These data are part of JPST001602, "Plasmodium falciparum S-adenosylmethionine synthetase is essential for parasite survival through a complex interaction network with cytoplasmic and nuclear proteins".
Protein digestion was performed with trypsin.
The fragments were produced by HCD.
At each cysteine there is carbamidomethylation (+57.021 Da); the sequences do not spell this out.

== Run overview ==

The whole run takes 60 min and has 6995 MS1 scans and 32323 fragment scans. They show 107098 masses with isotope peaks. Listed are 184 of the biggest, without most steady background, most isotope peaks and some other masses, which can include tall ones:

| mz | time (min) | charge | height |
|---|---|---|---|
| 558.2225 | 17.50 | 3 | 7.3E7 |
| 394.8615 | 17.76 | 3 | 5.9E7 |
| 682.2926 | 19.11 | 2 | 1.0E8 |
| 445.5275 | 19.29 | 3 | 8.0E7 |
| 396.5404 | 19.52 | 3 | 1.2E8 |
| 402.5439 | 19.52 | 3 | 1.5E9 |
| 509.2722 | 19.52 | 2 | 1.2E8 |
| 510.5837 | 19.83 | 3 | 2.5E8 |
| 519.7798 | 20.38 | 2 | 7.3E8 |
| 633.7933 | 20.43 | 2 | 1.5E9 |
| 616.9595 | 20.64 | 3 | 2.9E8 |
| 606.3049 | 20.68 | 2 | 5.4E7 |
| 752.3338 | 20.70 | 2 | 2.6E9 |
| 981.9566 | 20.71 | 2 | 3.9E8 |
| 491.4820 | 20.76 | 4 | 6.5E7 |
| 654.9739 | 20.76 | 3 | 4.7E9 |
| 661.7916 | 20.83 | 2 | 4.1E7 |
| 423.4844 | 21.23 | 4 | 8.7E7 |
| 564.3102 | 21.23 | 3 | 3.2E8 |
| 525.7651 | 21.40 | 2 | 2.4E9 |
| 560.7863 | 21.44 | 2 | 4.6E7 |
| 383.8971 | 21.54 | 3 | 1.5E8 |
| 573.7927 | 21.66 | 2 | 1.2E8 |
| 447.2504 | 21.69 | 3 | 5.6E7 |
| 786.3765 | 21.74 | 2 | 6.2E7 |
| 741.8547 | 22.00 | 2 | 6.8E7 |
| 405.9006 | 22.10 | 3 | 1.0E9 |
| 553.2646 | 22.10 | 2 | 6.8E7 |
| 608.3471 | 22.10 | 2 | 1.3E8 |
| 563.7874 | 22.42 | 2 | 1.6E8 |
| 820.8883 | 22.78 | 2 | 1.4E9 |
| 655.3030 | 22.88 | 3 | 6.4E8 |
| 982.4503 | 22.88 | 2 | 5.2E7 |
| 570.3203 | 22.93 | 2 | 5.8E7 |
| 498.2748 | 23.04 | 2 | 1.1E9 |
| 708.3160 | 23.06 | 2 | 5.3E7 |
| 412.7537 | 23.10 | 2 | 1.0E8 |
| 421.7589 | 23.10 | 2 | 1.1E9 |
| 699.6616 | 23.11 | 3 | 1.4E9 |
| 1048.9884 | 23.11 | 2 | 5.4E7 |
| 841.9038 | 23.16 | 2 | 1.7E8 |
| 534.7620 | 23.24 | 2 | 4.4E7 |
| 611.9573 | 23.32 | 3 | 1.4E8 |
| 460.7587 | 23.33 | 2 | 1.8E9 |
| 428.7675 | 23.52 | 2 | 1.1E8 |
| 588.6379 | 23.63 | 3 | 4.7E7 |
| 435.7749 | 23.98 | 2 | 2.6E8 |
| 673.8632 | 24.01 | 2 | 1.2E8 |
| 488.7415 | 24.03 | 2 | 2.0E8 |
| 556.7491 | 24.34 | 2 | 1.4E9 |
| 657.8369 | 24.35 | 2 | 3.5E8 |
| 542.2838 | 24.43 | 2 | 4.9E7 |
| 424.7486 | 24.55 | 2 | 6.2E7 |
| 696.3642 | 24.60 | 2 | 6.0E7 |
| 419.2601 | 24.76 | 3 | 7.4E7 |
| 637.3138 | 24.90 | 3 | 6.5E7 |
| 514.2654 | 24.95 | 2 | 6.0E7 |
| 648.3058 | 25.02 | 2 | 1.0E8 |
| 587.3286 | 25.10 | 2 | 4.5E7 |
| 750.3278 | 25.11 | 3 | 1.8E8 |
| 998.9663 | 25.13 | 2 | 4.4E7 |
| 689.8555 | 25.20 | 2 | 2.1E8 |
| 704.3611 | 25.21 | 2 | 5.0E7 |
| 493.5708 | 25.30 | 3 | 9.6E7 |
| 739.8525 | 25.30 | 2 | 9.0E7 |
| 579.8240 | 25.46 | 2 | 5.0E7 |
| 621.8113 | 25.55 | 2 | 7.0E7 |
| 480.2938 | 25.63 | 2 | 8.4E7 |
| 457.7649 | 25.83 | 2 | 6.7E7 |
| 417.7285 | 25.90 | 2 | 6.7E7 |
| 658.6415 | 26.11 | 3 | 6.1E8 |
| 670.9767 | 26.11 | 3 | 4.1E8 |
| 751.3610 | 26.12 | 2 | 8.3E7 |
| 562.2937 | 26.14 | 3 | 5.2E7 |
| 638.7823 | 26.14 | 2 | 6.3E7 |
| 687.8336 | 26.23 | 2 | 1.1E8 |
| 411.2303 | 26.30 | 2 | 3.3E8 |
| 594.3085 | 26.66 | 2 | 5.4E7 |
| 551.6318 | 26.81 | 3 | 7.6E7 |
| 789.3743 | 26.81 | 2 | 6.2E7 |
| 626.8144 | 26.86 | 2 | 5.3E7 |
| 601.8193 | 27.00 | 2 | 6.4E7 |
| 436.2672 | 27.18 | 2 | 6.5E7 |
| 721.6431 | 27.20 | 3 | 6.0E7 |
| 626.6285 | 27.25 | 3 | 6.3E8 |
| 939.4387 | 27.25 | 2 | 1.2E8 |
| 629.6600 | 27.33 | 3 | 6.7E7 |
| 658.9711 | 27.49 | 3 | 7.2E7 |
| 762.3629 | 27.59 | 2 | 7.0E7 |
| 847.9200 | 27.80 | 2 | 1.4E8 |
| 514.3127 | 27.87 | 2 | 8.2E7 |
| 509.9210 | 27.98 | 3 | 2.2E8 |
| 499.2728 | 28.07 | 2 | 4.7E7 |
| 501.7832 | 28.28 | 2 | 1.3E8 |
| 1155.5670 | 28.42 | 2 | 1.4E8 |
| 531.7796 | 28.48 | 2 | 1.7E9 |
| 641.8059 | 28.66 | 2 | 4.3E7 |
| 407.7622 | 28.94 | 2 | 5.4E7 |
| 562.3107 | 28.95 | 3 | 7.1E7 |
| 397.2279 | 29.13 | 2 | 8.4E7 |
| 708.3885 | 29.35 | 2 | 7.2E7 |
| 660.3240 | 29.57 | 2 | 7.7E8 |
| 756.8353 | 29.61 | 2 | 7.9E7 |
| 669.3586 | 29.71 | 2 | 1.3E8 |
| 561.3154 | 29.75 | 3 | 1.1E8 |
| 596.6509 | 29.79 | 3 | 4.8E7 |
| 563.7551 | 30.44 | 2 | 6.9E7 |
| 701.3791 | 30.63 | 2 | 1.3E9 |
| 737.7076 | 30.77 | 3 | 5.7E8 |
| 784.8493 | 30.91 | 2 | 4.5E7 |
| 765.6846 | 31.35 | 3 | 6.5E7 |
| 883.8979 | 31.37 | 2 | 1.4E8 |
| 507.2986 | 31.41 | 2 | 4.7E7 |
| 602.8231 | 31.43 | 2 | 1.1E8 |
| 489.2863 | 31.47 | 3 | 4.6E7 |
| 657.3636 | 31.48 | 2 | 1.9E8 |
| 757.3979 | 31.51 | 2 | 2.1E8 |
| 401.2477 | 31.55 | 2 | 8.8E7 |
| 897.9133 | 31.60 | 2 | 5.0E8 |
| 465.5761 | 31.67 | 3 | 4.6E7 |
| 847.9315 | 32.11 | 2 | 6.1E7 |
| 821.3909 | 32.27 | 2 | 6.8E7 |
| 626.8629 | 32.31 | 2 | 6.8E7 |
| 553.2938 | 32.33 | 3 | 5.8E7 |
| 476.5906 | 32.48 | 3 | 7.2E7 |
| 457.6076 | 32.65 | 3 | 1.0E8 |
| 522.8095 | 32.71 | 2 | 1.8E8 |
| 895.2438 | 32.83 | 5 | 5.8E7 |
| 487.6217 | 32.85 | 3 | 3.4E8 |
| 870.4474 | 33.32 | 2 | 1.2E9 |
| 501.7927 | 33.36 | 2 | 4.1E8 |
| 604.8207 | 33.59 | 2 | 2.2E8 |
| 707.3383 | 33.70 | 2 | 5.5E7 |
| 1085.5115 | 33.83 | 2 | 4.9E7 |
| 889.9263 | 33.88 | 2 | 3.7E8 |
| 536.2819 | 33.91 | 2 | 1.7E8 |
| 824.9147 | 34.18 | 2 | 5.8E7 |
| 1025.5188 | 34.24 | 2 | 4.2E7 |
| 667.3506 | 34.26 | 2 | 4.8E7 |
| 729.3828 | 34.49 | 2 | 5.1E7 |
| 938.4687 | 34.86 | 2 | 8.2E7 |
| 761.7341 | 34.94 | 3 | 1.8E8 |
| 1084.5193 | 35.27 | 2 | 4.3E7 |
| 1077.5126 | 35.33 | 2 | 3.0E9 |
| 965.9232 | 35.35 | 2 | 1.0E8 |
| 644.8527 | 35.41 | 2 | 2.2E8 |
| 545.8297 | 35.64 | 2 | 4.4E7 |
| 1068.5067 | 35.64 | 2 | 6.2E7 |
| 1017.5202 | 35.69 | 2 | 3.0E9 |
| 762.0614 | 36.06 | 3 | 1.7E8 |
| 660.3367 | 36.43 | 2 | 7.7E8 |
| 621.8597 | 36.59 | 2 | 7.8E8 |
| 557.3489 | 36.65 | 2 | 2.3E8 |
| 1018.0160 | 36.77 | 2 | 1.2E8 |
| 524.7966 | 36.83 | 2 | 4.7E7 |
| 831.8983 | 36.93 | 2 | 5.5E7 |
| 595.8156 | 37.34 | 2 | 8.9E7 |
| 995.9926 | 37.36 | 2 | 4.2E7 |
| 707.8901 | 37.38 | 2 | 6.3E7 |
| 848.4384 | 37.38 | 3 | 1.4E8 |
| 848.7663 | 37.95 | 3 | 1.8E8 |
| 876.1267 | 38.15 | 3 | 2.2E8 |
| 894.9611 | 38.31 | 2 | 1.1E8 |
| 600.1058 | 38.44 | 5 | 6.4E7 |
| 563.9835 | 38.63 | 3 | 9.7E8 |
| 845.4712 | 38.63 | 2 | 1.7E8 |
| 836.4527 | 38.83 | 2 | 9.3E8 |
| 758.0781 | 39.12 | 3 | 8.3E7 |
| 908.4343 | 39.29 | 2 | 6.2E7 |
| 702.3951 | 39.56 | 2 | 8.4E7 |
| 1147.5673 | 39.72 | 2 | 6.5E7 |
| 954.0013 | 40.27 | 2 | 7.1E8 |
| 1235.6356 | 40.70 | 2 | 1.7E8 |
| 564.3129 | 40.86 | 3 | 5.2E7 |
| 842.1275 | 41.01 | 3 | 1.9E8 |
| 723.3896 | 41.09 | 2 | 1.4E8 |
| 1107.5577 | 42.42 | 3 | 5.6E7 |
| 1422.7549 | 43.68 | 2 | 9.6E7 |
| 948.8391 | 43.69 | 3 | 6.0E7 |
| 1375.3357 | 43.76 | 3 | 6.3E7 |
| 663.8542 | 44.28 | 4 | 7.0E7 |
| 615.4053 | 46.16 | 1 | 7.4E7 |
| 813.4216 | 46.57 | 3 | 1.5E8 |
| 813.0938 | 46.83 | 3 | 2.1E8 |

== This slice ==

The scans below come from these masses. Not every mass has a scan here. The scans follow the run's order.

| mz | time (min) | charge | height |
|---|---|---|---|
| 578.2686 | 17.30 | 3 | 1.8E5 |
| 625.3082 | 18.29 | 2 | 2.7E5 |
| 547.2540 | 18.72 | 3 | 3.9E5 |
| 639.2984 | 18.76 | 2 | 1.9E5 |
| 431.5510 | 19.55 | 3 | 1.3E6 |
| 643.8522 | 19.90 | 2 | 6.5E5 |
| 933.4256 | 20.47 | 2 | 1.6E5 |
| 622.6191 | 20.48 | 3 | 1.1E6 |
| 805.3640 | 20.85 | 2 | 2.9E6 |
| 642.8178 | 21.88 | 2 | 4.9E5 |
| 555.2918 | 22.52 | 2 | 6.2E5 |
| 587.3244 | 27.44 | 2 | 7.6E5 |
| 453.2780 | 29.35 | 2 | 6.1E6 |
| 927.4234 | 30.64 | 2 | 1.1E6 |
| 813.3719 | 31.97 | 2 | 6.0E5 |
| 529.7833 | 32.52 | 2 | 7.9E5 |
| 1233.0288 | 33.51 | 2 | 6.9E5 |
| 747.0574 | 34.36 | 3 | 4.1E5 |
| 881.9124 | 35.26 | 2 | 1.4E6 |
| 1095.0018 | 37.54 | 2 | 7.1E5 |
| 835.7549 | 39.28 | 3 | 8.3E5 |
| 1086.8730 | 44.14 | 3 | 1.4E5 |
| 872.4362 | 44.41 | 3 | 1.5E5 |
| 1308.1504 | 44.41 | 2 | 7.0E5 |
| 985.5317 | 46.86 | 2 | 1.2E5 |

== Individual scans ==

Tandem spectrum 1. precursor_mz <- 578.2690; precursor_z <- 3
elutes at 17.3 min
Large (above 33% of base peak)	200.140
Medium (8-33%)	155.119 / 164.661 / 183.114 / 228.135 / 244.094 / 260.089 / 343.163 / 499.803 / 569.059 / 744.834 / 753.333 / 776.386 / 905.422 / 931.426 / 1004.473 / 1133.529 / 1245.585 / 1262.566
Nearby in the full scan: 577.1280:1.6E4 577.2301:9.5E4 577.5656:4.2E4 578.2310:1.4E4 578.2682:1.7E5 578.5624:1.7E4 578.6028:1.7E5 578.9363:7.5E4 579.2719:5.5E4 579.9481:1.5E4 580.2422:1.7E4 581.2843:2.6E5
Marked peaks: 776.386 is y6; 905.422 is y7; 1004.473 is y8; 1133.529 is y9; 1262.566 is y10; 753.333 is y12++; 228.135 is b2; 200.140 is a2; 244.094 is int(NE)
Possible identities:
* NINEEEVEEEEKNK (confidence 0.90)

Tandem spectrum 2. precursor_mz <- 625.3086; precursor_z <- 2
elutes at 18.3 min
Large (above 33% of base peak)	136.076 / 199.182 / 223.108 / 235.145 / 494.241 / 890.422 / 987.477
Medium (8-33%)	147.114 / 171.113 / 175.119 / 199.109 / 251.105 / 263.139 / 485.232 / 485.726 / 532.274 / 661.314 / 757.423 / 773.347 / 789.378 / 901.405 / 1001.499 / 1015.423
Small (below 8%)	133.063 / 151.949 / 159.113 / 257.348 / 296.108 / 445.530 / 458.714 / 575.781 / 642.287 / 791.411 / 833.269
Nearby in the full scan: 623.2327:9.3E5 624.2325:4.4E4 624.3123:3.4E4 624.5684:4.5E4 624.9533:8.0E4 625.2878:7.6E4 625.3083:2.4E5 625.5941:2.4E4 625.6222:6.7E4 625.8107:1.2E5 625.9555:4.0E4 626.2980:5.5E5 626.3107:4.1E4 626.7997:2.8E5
Marked peaks: 175.119 is y1; 532.274 is y4; 661.314 is y5; 789.378 is y6; 890.422 is y7; 987.477 is y8; 494.241 is y8++; 263.139 is b2; 485.232 is y8-H2O++; 485.726 is y8-NH3++; 235.145 is a2; 171.113 is int(PT-CO); 199.109 is int(PT); 136.076 is immonium Y
Possible identities:
* YVPTQEEVER (confidence 0.99)

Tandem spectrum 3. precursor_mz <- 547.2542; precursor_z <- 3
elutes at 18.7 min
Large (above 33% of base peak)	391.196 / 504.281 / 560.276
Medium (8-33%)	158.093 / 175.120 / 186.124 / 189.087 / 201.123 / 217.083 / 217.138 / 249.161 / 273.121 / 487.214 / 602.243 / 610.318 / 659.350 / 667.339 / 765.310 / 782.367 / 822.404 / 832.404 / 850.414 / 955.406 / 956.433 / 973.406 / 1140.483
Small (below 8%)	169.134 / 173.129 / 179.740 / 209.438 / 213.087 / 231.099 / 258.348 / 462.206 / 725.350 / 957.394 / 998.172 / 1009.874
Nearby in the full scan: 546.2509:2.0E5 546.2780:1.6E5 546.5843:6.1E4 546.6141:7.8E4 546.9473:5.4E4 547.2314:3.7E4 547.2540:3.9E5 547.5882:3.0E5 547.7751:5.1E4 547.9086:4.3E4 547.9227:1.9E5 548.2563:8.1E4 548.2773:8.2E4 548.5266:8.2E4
Marked peaks: 175.120 is y1; 391.196 is y3; 504.281 is y4; 667.339 is y5; 782.367 is y6; 1140.483 is y9; 973.406 is b8; 487.214 is b8++; 158.093 is y1-NH3; 610.318 is b5-H2O; 725.350 is b6-H2O; 955.406 is b8-H2O; 231.099 is a2; 173.129 is int(IS-CO); 189.087 is int(SE-CO); 201.123 is int(IS); 217.083 is int(SE)
Possible identities:
* EEIKQDDDYISER (confidence 0.99)

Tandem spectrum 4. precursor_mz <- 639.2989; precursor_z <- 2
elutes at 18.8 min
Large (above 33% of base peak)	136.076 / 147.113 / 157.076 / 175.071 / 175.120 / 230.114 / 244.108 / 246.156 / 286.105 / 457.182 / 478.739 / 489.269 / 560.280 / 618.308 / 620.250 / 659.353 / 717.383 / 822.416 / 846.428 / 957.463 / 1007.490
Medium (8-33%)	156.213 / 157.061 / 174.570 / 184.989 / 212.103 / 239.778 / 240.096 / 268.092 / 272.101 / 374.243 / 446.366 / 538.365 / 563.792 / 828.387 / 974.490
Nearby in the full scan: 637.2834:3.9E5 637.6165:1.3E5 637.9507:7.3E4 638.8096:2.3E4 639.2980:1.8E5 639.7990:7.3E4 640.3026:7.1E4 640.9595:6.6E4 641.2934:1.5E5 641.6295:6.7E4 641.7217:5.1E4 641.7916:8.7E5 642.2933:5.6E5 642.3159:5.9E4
Marked peaks: 147.113 is y1; 374.243 is y3; 489.269 is y4; 618.308 is y5; 717.383 is y6; 846.428 is y7; 974.490 is y8; 957.463 is y8-NH3; 478.739 is y8-H2O++; 286.105 is b3-H2O; 175.071 is a2
Possible identities:
* DSTQEVEDNIK (confidence 0.99)

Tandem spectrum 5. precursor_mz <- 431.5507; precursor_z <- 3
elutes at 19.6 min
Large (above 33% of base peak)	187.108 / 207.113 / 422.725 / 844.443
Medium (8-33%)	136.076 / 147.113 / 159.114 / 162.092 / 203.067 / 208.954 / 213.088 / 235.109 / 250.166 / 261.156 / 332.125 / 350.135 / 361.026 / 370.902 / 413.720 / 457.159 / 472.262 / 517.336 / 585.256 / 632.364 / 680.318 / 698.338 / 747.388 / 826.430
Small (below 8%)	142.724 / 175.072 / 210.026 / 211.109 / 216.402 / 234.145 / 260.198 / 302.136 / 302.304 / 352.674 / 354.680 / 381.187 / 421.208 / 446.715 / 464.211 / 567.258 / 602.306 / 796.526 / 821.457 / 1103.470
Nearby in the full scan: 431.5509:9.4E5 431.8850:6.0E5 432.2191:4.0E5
Marked peaks: 147.113 is y1; 260.198 is y2; 517.336 is y4; 632.364 is y5; 747.388 is y6; 844.443 is y7; 422.725 is y7++; 472.262 is y8++; 235.109 is b2; 350.135 is b3; 250.166 is y4-H2O++; 826.430 is y7-H2O; 413.720 is y7-H2O++; 332.125 is b3-H2O; 207.113 is a2; 175.072 is int(SD-CO); 203.067 is int(SD); 213.088 is int(PD); 302.136 is int(SDV); 457.159 is int(PDDE); 585.256 is int(PDDEK); 698.338 is int(PDDEKI)
Possible identities:
* FSDVPDDEKIK (confidence 0.99)

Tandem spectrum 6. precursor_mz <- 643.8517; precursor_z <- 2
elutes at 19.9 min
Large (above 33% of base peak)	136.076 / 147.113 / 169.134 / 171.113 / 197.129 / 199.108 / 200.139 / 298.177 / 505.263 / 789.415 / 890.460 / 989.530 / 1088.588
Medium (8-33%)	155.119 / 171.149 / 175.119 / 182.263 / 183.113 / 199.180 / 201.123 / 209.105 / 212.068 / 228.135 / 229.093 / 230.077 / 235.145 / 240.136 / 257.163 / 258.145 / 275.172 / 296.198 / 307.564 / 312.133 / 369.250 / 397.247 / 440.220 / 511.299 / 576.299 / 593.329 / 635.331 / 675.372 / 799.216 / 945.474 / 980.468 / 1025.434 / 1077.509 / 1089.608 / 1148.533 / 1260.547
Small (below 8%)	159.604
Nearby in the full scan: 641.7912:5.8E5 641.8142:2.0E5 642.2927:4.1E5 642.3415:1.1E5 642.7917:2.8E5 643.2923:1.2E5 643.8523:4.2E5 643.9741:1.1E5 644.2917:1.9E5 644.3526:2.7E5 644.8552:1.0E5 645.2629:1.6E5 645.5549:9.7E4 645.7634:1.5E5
Marked peaks: 147.113 is y1; 275.172 is y2; 505.263 is y4; 576.299 is y5; 675.372 is y6; 789.415 is y7; 890.460 is y8; 989.530 is y9; 1088.588 is y10; 593.329 is y11++; 199.108 is b2; 298.177 is b3; 397.247 is b4; 257.163 is y2-H2O; 258.145 is y2-NH3; 171.113 is a2; 369.250 is a4; 169.134 is int(PV-CO); 183.113 is int(VT-H2O); 197.129 is int(PV); 201.123 is int(VT); 296.198 is int(PVV)
Possible identities:
* TPVVTNVATEQK (confidence 0.99)

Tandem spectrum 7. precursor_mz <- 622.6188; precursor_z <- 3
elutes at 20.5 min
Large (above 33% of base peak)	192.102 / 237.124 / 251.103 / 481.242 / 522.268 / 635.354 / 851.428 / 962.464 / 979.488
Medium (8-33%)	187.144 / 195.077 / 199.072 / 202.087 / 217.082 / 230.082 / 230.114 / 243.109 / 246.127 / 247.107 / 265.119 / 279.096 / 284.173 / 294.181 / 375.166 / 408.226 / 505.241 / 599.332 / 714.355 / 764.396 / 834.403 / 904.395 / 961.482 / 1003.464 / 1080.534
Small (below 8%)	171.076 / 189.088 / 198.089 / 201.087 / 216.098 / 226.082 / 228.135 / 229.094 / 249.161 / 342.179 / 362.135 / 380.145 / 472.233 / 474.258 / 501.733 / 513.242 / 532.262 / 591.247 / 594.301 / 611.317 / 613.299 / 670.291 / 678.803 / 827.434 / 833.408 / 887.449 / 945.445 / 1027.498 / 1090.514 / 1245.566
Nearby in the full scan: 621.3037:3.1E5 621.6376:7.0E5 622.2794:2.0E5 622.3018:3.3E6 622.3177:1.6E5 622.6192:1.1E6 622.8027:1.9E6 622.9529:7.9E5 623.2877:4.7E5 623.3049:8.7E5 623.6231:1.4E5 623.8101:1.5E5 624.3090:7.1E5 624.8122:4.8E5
Marked peaks: 284.173 is y2; 513.242 is y4; 904.395 is y7; 1003.464 is y8; 1245.566 is y10; 279.096 is b2; 380.145 is b3; 962.464 is b8; 678.803 is y11-NH3++; 362.135 is b3-H2O; 945.445 is b8-NH3; 251.103 is a2
Possible identities:
* DYTLQNQVNNYNDHK (confidence 0.99)
Likely interfering peptide: YTQSEINNFK (2+), giving 265.119 is b2; 294.181 is y2; 408.226 is y3; 522.268 is y4; 635.354 is y5; 764.396 is y6; 851.428 is y7; 979.488 is y8; 1080.534 is y9

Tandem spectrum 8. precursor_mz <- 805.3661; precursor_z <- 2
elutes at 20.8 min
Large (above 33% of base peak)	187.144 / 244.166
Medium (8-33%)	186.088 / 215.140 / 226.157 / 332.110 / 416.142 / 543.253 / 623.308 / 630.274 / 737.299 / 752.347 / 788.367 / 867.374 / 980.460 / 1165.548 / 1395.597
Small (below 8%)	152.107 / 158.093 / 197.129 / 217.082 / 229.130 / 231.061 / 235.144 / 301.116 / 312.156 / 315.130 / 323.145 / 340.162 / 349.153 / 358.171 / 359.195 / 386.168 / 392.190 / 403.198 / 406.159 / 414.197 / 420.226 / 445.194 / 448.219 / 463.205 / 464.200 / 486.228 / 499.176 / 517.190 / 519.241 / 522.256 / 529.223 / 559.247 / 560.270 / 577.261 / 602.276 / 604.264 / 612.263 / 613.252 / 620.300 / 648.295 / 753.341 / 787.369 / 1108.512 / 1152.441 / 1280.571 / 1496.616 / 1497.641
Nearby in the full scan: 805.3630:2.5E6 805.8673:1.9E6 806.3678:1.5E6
Marked peaks: 244.166 is y2; 359.195 is y3; 522.256 is y4; 623.308 is y5; 752.347 is y6; 867.374 is y7; 980.460 is y8; 1108.512 is y9; 1165.548 is y10; 1280.571 is y11; 1395.597 is y12; 215.140 is b2; 445.194 is b4; 630.274 is b6; 226.157 is y2-H2O; 197.129 is b2-H2O; 312.156 is b3-H2O; 612.263 is b6-H2O; 613.252 is b6-NH3; 187.144 is a2; 602.276 is a6; 158.093 is int(GQ-CO); 186.088 is int(GQ); 217.082 is int(TD); 231.061 is int(DD); 301.116 is int(DGQ); 332.110 is int(TDD); 414.197 is int(DGQI); 416.142 is int(DDGQ)
Possible identities:
* ITDDGQIDETYDPK (confidence 0.99)

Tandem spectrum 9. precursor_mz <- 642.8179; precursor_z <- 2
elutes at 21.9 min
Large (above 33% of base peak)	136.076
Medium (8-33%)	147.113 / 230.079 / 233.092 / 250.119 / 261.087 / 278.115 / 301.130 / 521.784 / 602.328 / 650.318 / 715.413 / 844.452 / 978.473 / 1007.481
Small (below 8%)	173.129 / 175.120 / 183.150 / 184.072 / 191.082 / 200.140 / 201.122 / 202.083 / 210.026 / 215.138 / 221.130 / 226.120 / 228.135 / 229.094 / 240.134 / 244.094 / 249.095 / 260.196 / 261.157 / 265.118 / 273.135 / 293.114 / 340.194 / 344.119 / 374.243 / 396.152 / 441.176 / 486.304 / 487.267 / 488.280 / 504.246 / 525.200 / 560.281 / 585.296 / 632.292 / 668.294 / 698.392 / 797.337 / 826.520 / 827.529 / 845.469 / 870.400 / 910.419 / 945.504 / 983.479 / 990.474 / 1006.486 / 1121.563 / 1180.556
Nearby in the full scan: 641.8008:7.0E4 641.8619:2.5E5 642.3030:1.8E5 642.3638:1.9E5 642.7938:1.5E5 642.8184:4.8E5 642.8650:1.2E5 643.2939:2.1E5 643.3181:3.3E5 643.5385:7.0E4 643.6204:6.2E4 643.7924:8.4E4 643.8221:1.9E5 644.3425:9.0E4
Marked peaks: 147.113 is y1; 260.196 is y2; 374.243 is y3; 488.280 is y4; 602.328 is y5; 715.413 is y6; 844.452 is y7; 1121.563 is y9; 278.115 is b2; 441.176 is b3; 797.337 is b6; 585.296 is y5-NH3; 698.392 is y6-NH3; 261.087 is b2-NH3; 250.119 is a2; 200.140 is int(IN-CO); 228.135 is int(IN); 229.094 is int(NN); 265.118 is int(YE-CO); 293.114 is int(YE); 136.076 is immonium Y
Possible identities:
* YNYEINNNIK (confidence 0.99)

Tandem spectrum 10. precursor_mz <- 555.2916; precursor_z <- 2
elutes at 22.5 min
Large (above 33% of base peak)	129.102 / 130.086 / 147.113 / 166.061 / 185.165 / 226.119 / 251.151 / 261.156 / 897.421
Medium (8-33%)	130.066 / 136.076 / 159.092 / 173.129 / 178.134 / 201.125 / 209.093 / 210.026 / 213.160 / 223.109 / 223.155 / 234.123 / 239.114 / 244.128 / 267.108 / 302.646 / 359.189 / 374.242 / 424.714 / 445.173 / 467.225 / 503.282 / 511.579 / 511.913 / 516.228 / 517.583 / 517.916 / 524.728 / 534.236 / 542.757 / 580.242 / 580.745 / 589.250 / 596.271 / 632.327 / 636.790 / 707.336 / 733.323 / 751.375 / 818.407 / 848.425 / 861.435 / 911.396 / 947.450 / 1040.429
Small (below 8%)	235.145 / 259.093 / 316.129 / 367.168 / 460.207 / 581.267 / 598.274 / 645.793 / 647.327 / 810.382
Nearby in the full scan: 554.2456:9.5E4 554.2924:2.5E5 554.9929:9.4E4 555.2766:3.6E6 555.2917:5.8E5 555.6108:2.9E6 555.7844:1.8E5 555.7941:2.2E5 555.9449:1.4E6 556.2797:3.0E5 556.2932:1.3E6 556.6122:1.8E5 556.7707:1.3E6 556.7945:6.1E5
Marked peaks: 147.113 is y1; 534.236 is y4; 647.327 is y5; 810.382 is y6; 897.421 is y7; 213.160 is b2; 129.102 is y1-H2O; 130.086 is y1-NH3; 516.228 is y4-H2O; 185.165 is a2; 136.076 is immonium Y
Possible identities:
* LVSYIEEEK (confidence 0.99)
Likely interfering peptide: IHTVEHEWEELNK (3+), giving 251.151 is b2; 261.156 is y2; 374.242 is y3; 503.282 is y4; 632.327 is y5; 818.407 is y6; 947.450 is y7

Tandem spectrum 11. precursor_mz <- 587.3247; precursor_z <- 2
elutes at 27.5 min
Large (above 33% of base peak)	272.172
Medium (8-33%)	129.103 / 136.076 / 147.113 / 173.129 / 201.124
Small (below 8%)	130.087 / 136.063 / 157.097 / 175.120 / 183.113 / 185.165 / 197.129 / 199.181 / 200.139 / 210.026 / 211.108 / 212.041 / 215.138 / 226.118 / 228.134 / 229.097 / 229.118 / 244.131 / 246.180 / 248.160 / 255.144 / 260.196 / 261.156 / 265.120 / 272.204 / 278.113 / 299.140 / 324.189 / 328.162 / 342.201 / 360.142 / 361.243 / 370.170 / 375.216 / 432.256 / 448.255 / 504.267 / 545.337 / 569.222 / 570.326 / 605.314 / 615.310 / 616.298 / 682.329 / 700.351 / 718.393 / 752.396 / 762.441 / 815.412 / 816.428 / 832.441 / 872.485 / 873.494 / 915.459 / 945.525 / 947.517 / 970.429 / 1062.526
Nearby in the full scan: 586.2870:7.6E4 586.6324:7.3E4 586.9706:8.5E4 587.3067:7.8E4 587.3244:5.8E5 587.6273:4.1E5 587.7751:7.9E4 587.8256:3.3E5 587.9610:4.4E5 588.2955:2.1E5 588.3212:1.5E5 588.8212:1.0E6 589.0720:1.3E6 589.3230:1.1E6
Marked peaks: 147.113 is y1; 246.180 is y2; 504.267 is y4; 605.314 is y5; 718.393 is y6; 832.441 is y7; 945.525 is y8; 229.118 is b2; 342.201 is b3; 129.103 is y1-H2O; 130.087 is y1-NH3; 815.412 is y7-NH3; 211.108 is b2-H2O; 324.189 is b3-H2O; 201.124 is a2; 360.142 is int(TEE)
Possible identities:
* EVLNITEEVK (confidence 0.99)

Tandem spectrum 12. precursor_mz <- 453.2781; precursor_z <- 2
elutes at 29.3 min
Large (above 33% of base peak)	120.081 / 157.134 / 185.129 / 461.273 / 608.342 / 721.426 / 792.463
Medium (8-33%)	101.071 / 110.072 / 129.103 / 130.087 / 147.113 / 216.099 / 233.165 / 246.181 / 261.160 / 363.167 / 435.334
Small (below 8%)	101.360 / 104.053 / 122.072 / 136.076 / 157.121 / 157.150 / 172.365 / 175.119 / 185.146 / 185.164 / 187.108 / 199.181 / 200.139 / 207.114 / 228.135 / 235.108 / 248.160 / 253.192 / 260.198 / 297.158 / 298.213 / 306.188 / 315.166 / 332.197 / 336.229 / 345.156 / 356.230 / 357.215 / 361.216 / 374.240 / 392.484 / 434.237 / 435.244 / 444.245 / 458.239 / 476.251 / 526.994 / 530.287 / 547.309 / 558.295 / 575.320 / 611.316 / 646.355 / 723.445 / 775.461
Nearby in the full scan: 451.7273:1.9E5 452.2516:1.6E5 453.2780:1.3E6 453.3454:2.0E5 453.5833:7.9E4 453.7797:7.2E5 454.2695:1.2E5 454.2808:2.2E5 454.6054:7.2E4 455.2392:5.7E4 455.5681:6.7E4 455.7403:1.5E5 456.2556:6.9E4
Marked peaks: 147.113 is y1; 246.181 is y2; 374.240 is y3; 461.273 is y4; 608.342 is y5; 721.426 is y6; 361.216 is y6++; 792.463 is y7; 185.129 is b2; 298.213 is b3; 129.103 is y1-H2O; 130.087 is y1-NH3; 356.230 is y3-H2O; 357.215 is y3-NH3; 444.245 is y4-NH3; 157.134 is a2; 200.139 is int(QV-CO); 207.114 is int(FS-CO); 216.099 is int(SQ); 228.135 is int(QV); 233.165 is int(LF-CO); 235.108 is int(FS); 261.160 is int(LF); 297.158 is int(SQV-H2O); 315.166 is int(SQV); 332.197 is int(ALF); 345.156 is int(FSQ-H2O); 363.167 is int(FSQ); 476.251 is int(LFSQ); 101.071 is immonium Q; 120.081 is immonium F
Possible identities:
* IALFSQVK (confidence 0.99)

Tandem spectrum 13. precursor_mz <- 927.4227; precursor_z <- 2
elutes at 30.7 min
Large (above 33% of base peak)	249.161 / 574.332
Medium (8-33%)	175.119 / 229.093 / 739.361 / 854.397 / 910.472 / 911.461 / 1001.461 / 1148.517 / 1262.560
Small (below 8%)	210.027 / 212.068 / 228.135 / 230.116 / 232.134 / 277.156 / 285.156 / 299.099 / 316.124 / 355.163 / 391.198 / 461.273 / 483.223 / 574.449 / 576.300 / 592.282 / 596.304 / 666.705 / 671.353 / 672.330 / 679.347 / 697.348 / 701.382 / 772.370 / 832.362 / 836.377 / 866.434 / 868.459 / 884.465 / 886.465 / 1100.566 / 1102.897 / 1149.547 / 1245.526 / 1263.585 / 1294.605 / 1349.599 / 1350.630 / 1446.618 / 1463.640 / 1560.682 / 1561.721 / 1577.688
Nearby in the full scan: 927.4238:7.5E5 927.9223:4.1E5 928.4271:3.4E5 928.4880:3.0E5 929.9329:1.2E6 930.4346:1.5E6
Marked peaks: 461.273 is y4; 576.300 is y5; 739.361 is y6; 854.397 is y7; 1001.461 is y8; 1148.517 is y9; 1262.560 is y10; 1349.599 is y11; 1463.640 is y12; 1577.688 is y13; 277.156 is b2; 391.198 is b3; 592.282 is b5; 836.377 is y7-H2O; 1245.526 is y10-NH3; 1446.618 is y12-NH3; 1560.682 is y13-NH3; 249.161 is a2; 316.124 is int(NNS)
Possible identities:
* YINNSNFFDYDNTVK (confidence 0.99)

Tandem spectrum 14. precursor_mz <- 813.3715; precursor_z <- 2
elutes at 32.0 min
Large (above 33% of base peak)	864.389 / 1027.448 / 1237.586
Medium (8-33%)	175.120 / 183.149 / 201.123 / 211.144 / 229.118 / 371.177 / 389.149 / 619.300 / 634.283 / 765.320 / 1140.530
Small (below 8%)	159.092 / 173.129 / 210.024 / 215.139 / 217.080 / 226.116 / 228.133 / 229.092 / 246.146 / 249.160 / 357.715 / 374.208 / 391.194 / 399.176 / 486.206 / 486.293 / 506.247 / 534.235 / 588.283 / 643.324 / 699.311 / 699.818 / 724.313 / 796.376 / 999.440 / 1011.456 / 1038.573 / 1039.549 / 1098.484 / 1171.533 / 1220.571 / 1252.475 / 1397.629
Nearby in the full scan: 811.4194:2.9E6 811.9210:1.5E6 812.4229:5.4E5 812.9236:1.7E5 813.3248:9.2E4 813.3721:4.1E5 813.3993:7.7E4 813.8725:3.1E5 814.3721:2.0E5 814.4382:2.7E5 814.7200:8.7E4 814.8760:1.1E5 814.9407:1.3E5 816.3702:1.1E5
Marked peaks: 175.120 is y1; 391.194 is y3; 634.283 is y5; 765.320 is y6; 864.389 is y7; 1027.448 is y8; 1140.530 is y9; 1237.586 is y10; 619.300 is y10++; 1397.629 is y11; 699.311 is y11++; 229.118 is b2; 389.149 is b3; 486.206 is b4; 1220.571 is y10-NH3; 201.123 is a2; 183.149 is int(PL-CO); 211.144 is int(PL); 371.177 is int(ICP); 374.208 is int(PLY); 534.235 is int(CPLY); 699.818 is y11++ iso1
Possible identities:
* DICPLYVMNESER (confidence 0.99)

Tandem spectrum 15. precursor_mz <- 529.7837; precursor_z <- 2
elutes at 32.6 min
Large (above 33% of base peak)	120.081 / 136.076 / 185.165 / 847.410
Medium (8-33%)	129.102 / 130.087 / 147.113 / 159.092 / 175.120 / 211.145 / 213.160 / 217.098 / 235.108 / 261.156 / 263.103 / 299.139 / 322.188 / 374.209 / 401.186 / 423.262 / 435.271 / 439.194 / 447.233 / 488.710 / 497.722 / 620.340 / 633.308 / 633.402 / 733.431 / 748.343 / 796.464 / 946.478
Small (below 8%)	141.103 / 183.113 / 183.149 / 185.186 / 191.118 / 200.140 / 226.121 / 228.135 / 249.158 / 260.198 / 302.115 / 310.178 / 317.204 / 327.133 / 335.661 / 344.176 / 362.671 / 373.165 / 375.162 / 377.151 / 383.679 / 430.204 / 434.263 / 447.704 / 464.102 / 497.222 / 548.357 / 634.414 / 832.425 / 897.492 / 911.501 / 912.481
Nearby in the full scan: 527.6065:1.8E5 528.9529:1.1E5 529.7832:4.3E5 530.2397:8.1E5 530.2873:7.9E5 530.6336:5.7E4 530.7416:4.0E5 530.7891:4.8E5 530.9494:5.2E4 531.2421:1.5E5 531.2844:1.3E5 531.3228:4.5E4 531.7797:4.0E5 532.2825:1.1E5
Marked peaks: 147.113 is y1; 260.198 is y2; 423.262 is y3; 633.402 is y5; 317.204 is y5++; 796.464 is y6; 263.103 is b2; 129.102 is y1-H2O; 130.087 is y1-NH3; 235.108 is a2; 374.209 is int(YPL); 120.081 is immonium F; 136.076 is immonium Y
Possible identities:
* FDYPLYIK (confidence 0.99)

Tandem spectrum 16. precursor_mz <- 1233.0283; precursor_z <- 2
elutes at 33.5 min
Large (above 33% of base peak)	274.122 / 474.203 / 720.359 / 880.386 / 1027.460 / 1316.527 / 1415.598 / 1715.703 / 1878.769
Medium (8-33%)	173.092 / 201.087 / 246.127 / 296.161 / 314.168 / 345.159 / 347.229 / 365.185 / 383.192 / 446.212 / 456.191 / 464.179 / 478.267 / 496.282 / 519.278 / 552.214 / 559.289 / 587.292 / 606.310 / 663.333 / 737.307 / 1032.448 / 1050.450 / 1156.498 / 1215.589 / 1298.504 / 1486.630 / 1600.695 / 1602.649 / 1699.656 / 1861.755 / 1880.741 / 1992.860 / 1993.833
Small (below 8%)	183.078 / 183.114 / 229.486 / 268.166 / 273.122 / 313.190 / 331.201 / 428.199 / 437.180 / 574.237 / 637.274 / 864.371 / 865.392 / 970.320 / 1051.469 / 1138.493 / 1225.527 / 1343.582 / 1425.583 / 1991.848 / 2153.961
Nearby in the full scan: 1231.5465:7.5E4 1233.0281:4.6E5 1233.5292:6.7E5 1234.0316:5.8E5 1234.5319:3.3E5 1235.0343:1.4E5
Marked peaks: 347.229 is y3; 519.278 is y5; 606.310 is y6; 663.333 is y7; 720.359 is y8; 880.386 is y9; 1027.460 is y10; 1156.498 is y11; 1316.527 is y12; 1415.598 is y13; 1486.630 is y14; 1715.703 is y16; 1878.769 is y17; 1991.848 is y18; 201.087 is b2; 314.168 is b3; 474.203 is b4; 587.292 is b5; 1050.450 is b9; 1138.493 is y11-H2O; 1298.504 is y12-H2O; 1861.755 is y17-NH3; 183.078 is b2-H2O; 296.161 is b3-H2O; 456.191 is b4-H2O; 1032.448 is b9-H2O; 173.092 is a2; 559.289 is a5; 246.127 is int(LC-CO); 274.122 is int(LC); 345.159 is int(ALC); 464.179 is int(YDNA); 552.214 is int(CIYD); 1992.860 is y18 iso1
Possible identities:
* EALCIYDNAVCEFCGGSGDSLK (confidence 0.99)

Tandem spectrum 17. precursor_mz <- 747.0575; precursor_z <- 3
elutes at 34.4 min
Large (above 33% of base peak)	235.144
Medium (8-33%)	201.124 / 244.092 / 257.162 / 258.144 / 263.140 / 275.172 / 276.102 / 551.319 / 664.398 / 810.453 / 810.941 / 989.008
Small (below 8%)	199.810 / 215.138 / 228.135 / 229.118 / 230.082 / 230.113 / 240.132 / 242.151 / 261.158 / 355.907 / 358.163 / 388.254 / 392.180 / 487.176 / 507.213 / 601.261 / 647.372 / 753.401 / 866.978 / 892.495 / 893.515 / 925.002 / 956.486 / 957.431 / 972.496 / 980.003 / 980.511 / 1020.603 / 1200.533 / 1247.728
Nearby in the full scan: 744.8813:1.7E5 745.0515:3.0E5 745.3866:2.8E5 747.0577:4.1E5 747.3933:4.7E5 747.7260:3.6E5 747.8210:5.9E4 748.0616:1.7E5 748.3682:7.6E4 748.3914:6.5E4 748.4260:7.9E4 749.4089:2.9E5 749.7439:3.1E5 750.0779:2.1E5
Marked peaks: 275.172 is y2; 388.254 is y3; 551.319 is y4; 664.398 is y5; 1020.603 is y8; 1247.728 is y10; 753.401 is y12++; 866.978 is y14++; 989.008 is y16++; 263.140 is b2; 392.180 is b3; 507.213 is b4; 257.162 is y2-H2O; 258.144 is y2-NH3; 647.372 is y5-NH3; 980.003 is y16-H2O++; 980.511 is y16-NH3++; 235.144 is a2; 201.124 is int(VE-CO); 228.135 is int(IN); 229.118 is int(VE); 242.151 is int(IQ); 244.092 is int(NE); 358.163 is int(EDI); 487.176 is int(NEEN)
Possible identities:
* YVEDINEENIKDILYIQK (confidence 0.99)

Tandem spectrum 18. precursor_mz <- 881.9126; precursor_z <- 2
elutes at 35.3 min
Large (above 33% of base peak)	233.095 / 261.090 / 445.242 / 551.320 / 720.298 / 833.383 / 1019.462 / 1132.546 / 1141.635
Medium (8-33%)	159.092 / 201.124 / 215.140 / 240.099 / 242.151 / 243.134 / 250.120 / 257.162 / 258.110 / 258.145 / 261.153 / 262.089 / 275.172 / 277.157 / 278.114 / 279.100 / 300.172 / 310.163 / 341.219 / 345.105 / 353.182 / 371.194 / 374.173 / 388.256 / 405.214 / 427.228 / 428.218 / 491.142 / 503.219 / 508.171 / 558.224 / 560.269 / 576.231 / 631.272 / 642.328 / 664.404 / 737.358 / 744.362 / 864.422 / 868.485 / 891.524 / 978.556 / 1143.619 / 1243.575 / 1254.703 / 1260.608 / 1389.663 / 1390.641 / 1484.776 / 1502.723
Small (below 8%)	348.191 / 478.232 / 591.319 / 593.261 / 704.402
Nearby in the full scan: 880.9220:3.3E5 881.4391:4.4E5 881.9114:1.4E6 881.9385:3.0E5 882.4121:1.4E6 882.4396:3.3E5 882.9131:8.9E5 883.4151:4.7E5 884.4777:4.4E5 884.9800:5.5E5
Marked peaks: 261.153 is y2; 348.191 is y3; 445.242 is y4; 560.269 is y5; 720.298 is y6; 833.383 is y7; 1019.462 is y8; 1132.546 is y9; 1260.608 is y10; 1389.663 is y11; 1502.723 is y12; 261.090 is b2; 374.173 is b3; 503.219 is b4; 631.272 is b5; 744.362 is b6; 427.228 is y4-H2O; 428.218 is y4-NH3; 1243.575 is y10-NH3; 233.095 is a2; 215.140 is int(EI-CO); 240.099 is int(EQ-H2O); 242.151 is int(QL); 243.134 is int(EI); 258.110 is int(EQ); 300.172 is int(LW); 353.182 is int(IEQ-H2O); 371.194 is int(IEQ); 159.092 is immonium W
Possible identities:
* MEIEQLWICDPSNK (confidence 0.99)
Likely interfering peptide: YNNDIYSNLLYLQK (2+), giving 275.172 is y2; 278.114 is b2; 388.256 is y3; 551.320 is y4; 664.404 is y5; 891.524 is y7; 978.556 is y8; 1254.703 is y10

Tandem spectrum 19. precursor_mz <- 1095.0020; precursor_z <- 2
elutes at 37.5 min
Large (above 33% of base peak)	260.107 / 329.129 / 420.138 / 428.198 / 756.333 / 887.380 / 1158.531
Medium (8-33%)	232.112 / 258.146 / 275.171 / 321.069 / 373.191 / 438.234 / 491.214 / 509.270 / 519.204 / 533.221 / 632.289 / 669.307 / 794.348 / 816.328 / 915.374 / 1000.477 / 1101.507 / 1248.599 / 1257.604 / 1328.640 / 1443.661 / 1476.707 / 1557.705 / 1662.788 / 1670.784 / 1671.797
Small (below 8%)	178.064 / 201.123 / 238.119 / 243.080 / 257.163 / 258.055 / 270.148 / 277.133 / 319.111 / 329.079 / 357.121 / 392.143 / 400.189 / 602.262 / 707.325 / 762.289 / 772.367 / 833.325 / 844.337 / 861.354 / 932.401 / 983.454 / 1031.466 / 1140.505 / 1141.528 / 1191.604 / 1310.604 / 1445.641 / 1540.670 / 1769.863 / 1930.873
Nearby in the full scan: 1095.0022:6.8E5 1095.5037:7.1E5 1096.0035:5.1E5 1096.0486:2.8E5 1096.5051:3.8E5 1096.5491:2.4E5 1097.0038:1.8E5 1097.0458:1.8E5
Marked peaks: 275.171 is y2; 438.234 is y3; 509.270 is y4; 669.307 is y5; 756.333 is y6; 887.380 is y7; 1000.477 is y8; 1101.507 is y9; 1158.531 is y10; 1257.604 is y11; 1328.640 is y12; 1443.661 is y13; 1557.705 is y14; 1670.784 is y15; 1769.863 is y16; 260.107 is b2; 420.138 is b3; 519.204 is b4; 632.289 is b5; 861.354 is b7; 932.401 is b8; 1031.466 is b9; 257.163 is y2-H2O; 258.146 is y2-NH3; 1140.505 is y10-H2O; 1310.604 is y12-H2O; 1540.670 is y14-NH3; 844.337 is b7-NH3; 915.374 is b8-NH3; 232.112 is a2; 392.143 is a3; 491.214 is a4; 321.069 is int(CC); 373.191 is int(CVL); 533.221 is int(CCVL); 1671.797 is y15 iso1
Possible identities:
* VCCVLNDAVGTLMSCAYQK (confidence 0.99)

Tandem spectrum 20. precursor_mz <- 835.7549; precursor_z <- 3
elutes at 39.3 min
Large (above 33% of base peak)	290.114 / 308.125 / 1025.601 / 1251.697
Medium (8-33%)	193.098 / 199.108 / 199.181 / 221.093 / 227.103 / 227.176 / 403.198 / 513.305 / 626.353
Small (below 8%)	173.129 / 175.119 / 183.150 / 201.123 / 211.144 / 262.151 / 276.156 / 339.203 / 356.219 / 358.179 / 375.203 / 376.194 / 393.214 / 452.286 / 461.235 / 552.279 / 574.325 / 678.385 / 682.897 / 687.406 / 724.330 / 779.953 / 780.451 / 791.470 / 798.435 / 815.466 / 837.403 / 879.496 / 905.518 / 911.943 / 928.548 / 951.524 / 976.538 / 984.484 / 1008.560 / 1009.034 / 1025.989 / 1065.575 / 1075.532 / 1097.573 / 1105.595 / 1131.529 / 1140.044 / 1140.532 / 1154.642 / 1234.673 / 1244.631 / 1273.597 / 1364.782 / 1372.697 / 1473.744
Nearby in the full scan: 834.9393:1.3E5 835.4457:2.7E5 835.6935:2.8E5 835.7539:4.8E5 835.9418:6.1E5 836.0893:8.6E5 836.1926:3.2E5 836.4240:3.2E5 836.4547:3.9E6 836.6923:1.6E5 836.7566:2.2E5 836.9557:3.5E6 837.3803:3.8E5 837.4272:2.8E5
Marked peaks: 175.119 is y1; 552.279 is y4; 724.330 is y6; 837.403 is y7; 984.484 is y8; 1097.573 is y9; 1244.631 is y10; 1372.697 is y11; 1473.744 is y12; 911.943 is y15++; 1025.989 is y18++; 1075.532 is y19++; 1140.044 is y20++; 227.176 is b2; 356.219 is b3; 1131.529 is y20-NH3++; 199.181 is a2
Possible identities:
* LLEVGGNPDHTQFLFLGDYVDR (confidence 0.90)

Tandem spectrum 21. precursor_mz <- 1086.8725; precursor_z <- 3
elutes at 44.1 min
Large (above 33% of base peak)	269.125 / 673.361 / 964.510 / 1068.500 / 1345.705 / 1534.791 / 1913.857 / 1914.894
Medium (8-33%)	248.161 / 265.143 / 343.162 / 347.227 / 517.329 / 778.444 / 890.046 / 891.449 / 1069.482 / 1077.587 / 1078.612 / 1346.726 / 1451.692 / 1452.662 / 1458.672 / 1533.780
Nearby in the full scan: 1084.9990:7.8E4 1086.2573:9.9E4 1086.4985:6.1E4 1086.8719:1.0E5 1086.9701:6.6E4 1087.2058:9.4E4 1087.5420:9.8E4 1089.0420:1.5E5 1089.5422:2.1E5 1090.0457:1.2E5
Marked peaks: 248.161 is y2; 347.227 is y3; 517.329 is y5; 778.444 is y8; 964.510 is y10; 1077.587 is y11; 1345.705 is y14; 673.361 is y14++; 343.162 is b3; 1451.692 is b12; 1913.857 is b16; 269.125 is int(PGN)
Possible identities:
* DLNINLFHPEEEIFSDPGNIGEGGFGIVTK (confidence 0.90)

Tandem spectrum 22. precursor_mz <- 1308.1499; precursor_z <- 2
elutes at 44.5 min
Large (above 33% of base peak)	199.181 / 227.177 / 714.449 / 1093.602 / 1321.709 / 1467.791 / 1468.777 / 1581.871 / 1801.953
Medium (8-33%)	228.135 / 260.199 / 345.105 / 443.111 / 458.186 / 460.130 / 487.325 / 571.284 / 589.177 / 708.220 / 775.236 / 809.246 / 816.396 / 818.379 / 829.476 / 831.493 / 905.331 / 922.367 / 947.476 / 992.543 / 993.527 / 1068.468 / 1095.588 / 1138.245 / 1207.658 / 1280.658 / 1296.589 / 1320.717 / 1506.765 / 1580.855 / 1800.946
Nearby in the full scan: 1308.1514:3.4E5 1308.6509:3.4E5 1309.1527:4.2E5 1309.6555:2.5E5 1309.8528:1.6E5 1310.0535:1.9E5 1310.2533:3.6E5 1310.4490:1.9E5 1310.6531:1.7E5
Marked peaks: 260.199 is y2; 487.325 is y4; 714.449 is y6; 829.476 is y7; 992.543 is y8; 1093.602 is y9; 1320.717 is y11; 1467.791 is y12; 1580.855 is y13; 1800.946 is y15; 227.177 is b2; 199.181 is a2; 345.105 is int(NDD); 458.186 is int(INDD); 460.130 is int(NDDD); 1581.871 is y13 iso1
Possible identities:
* IINDDDEGYIFNITYDNLNILK (confidence 0.99)

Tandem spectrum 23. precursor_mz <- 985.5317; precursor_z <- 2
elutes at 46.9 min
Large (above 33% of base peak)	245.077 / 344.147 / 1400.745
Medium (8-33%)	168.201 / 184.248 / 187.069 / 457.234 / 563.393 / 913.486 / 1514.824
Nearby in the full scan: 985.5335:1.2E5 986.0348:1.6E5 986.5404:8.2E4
Marked peaks: 913.486 is y7; 1400.745 is y11; 245.077 is b2; 344.147 is b3; 457.234 is b4
Possible identities:
* EDVILPNYITFYELIK (confidence 0.90)

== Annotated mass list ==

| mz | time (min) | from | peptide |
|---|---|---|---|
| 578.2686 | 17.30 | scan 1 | NINEEEVEEEEKNK |
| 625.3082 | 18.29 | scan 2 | YVPTQEEVER |
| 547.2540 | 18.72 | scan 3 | EEIKQDDDYISER |
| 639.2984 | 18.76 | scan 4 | DSTQEVEDNIK |
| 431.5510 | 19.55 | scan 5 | FSDVPDDEKIK |
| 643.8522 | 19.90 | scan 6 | TPVVTNVATEQK |
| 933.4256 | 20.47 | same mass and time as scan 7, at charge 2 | DYTLQNQVNNYNDHK |
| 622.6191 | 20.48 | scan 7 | DYTLQNQVNNYNDHK |
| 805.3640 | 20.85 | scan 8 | ITDDGQIDETYDPK |
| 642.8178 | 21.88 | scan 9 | YNYEINNNIK |
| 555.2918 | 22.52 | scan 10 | LVSYIEEEK |
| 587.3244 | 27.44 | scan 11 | EVLNITEEVK |
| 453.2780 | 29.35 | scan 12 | IALFSQVK |
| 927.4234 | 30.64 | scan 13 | YINNSNFFDYDNTVK |
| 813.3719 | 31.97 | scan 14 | DICPLYVMNESER |
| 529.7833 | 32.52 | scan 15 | FDYPLYIK |
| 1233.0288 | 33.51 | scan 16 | EALCIYDNAVCEFCGGSGDSLK |
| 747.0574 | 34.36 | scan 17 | YVEDINEENIKDILYIQK |
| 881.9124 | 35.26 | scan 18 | MEIEQLWICDPSNK |
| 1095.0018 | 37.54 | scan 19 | VCCVLNDAVGTLMSCAYQK |
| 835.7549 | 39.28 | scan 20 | LLEVGGNPDHTQFLFLGDYVDR |
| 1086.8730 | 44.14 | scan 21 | DLNINLFHPEEEIFSDPGNIGEGGFGIVTK |
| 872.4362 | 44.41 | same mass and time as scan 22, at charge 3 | IINDDDEGYIFNITYDNLNILK |
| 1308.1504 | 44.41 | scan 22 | IINDDDEGYIFNITYDNLNILK |
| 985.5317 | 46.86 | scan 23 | EDVILPNYITFYELIK |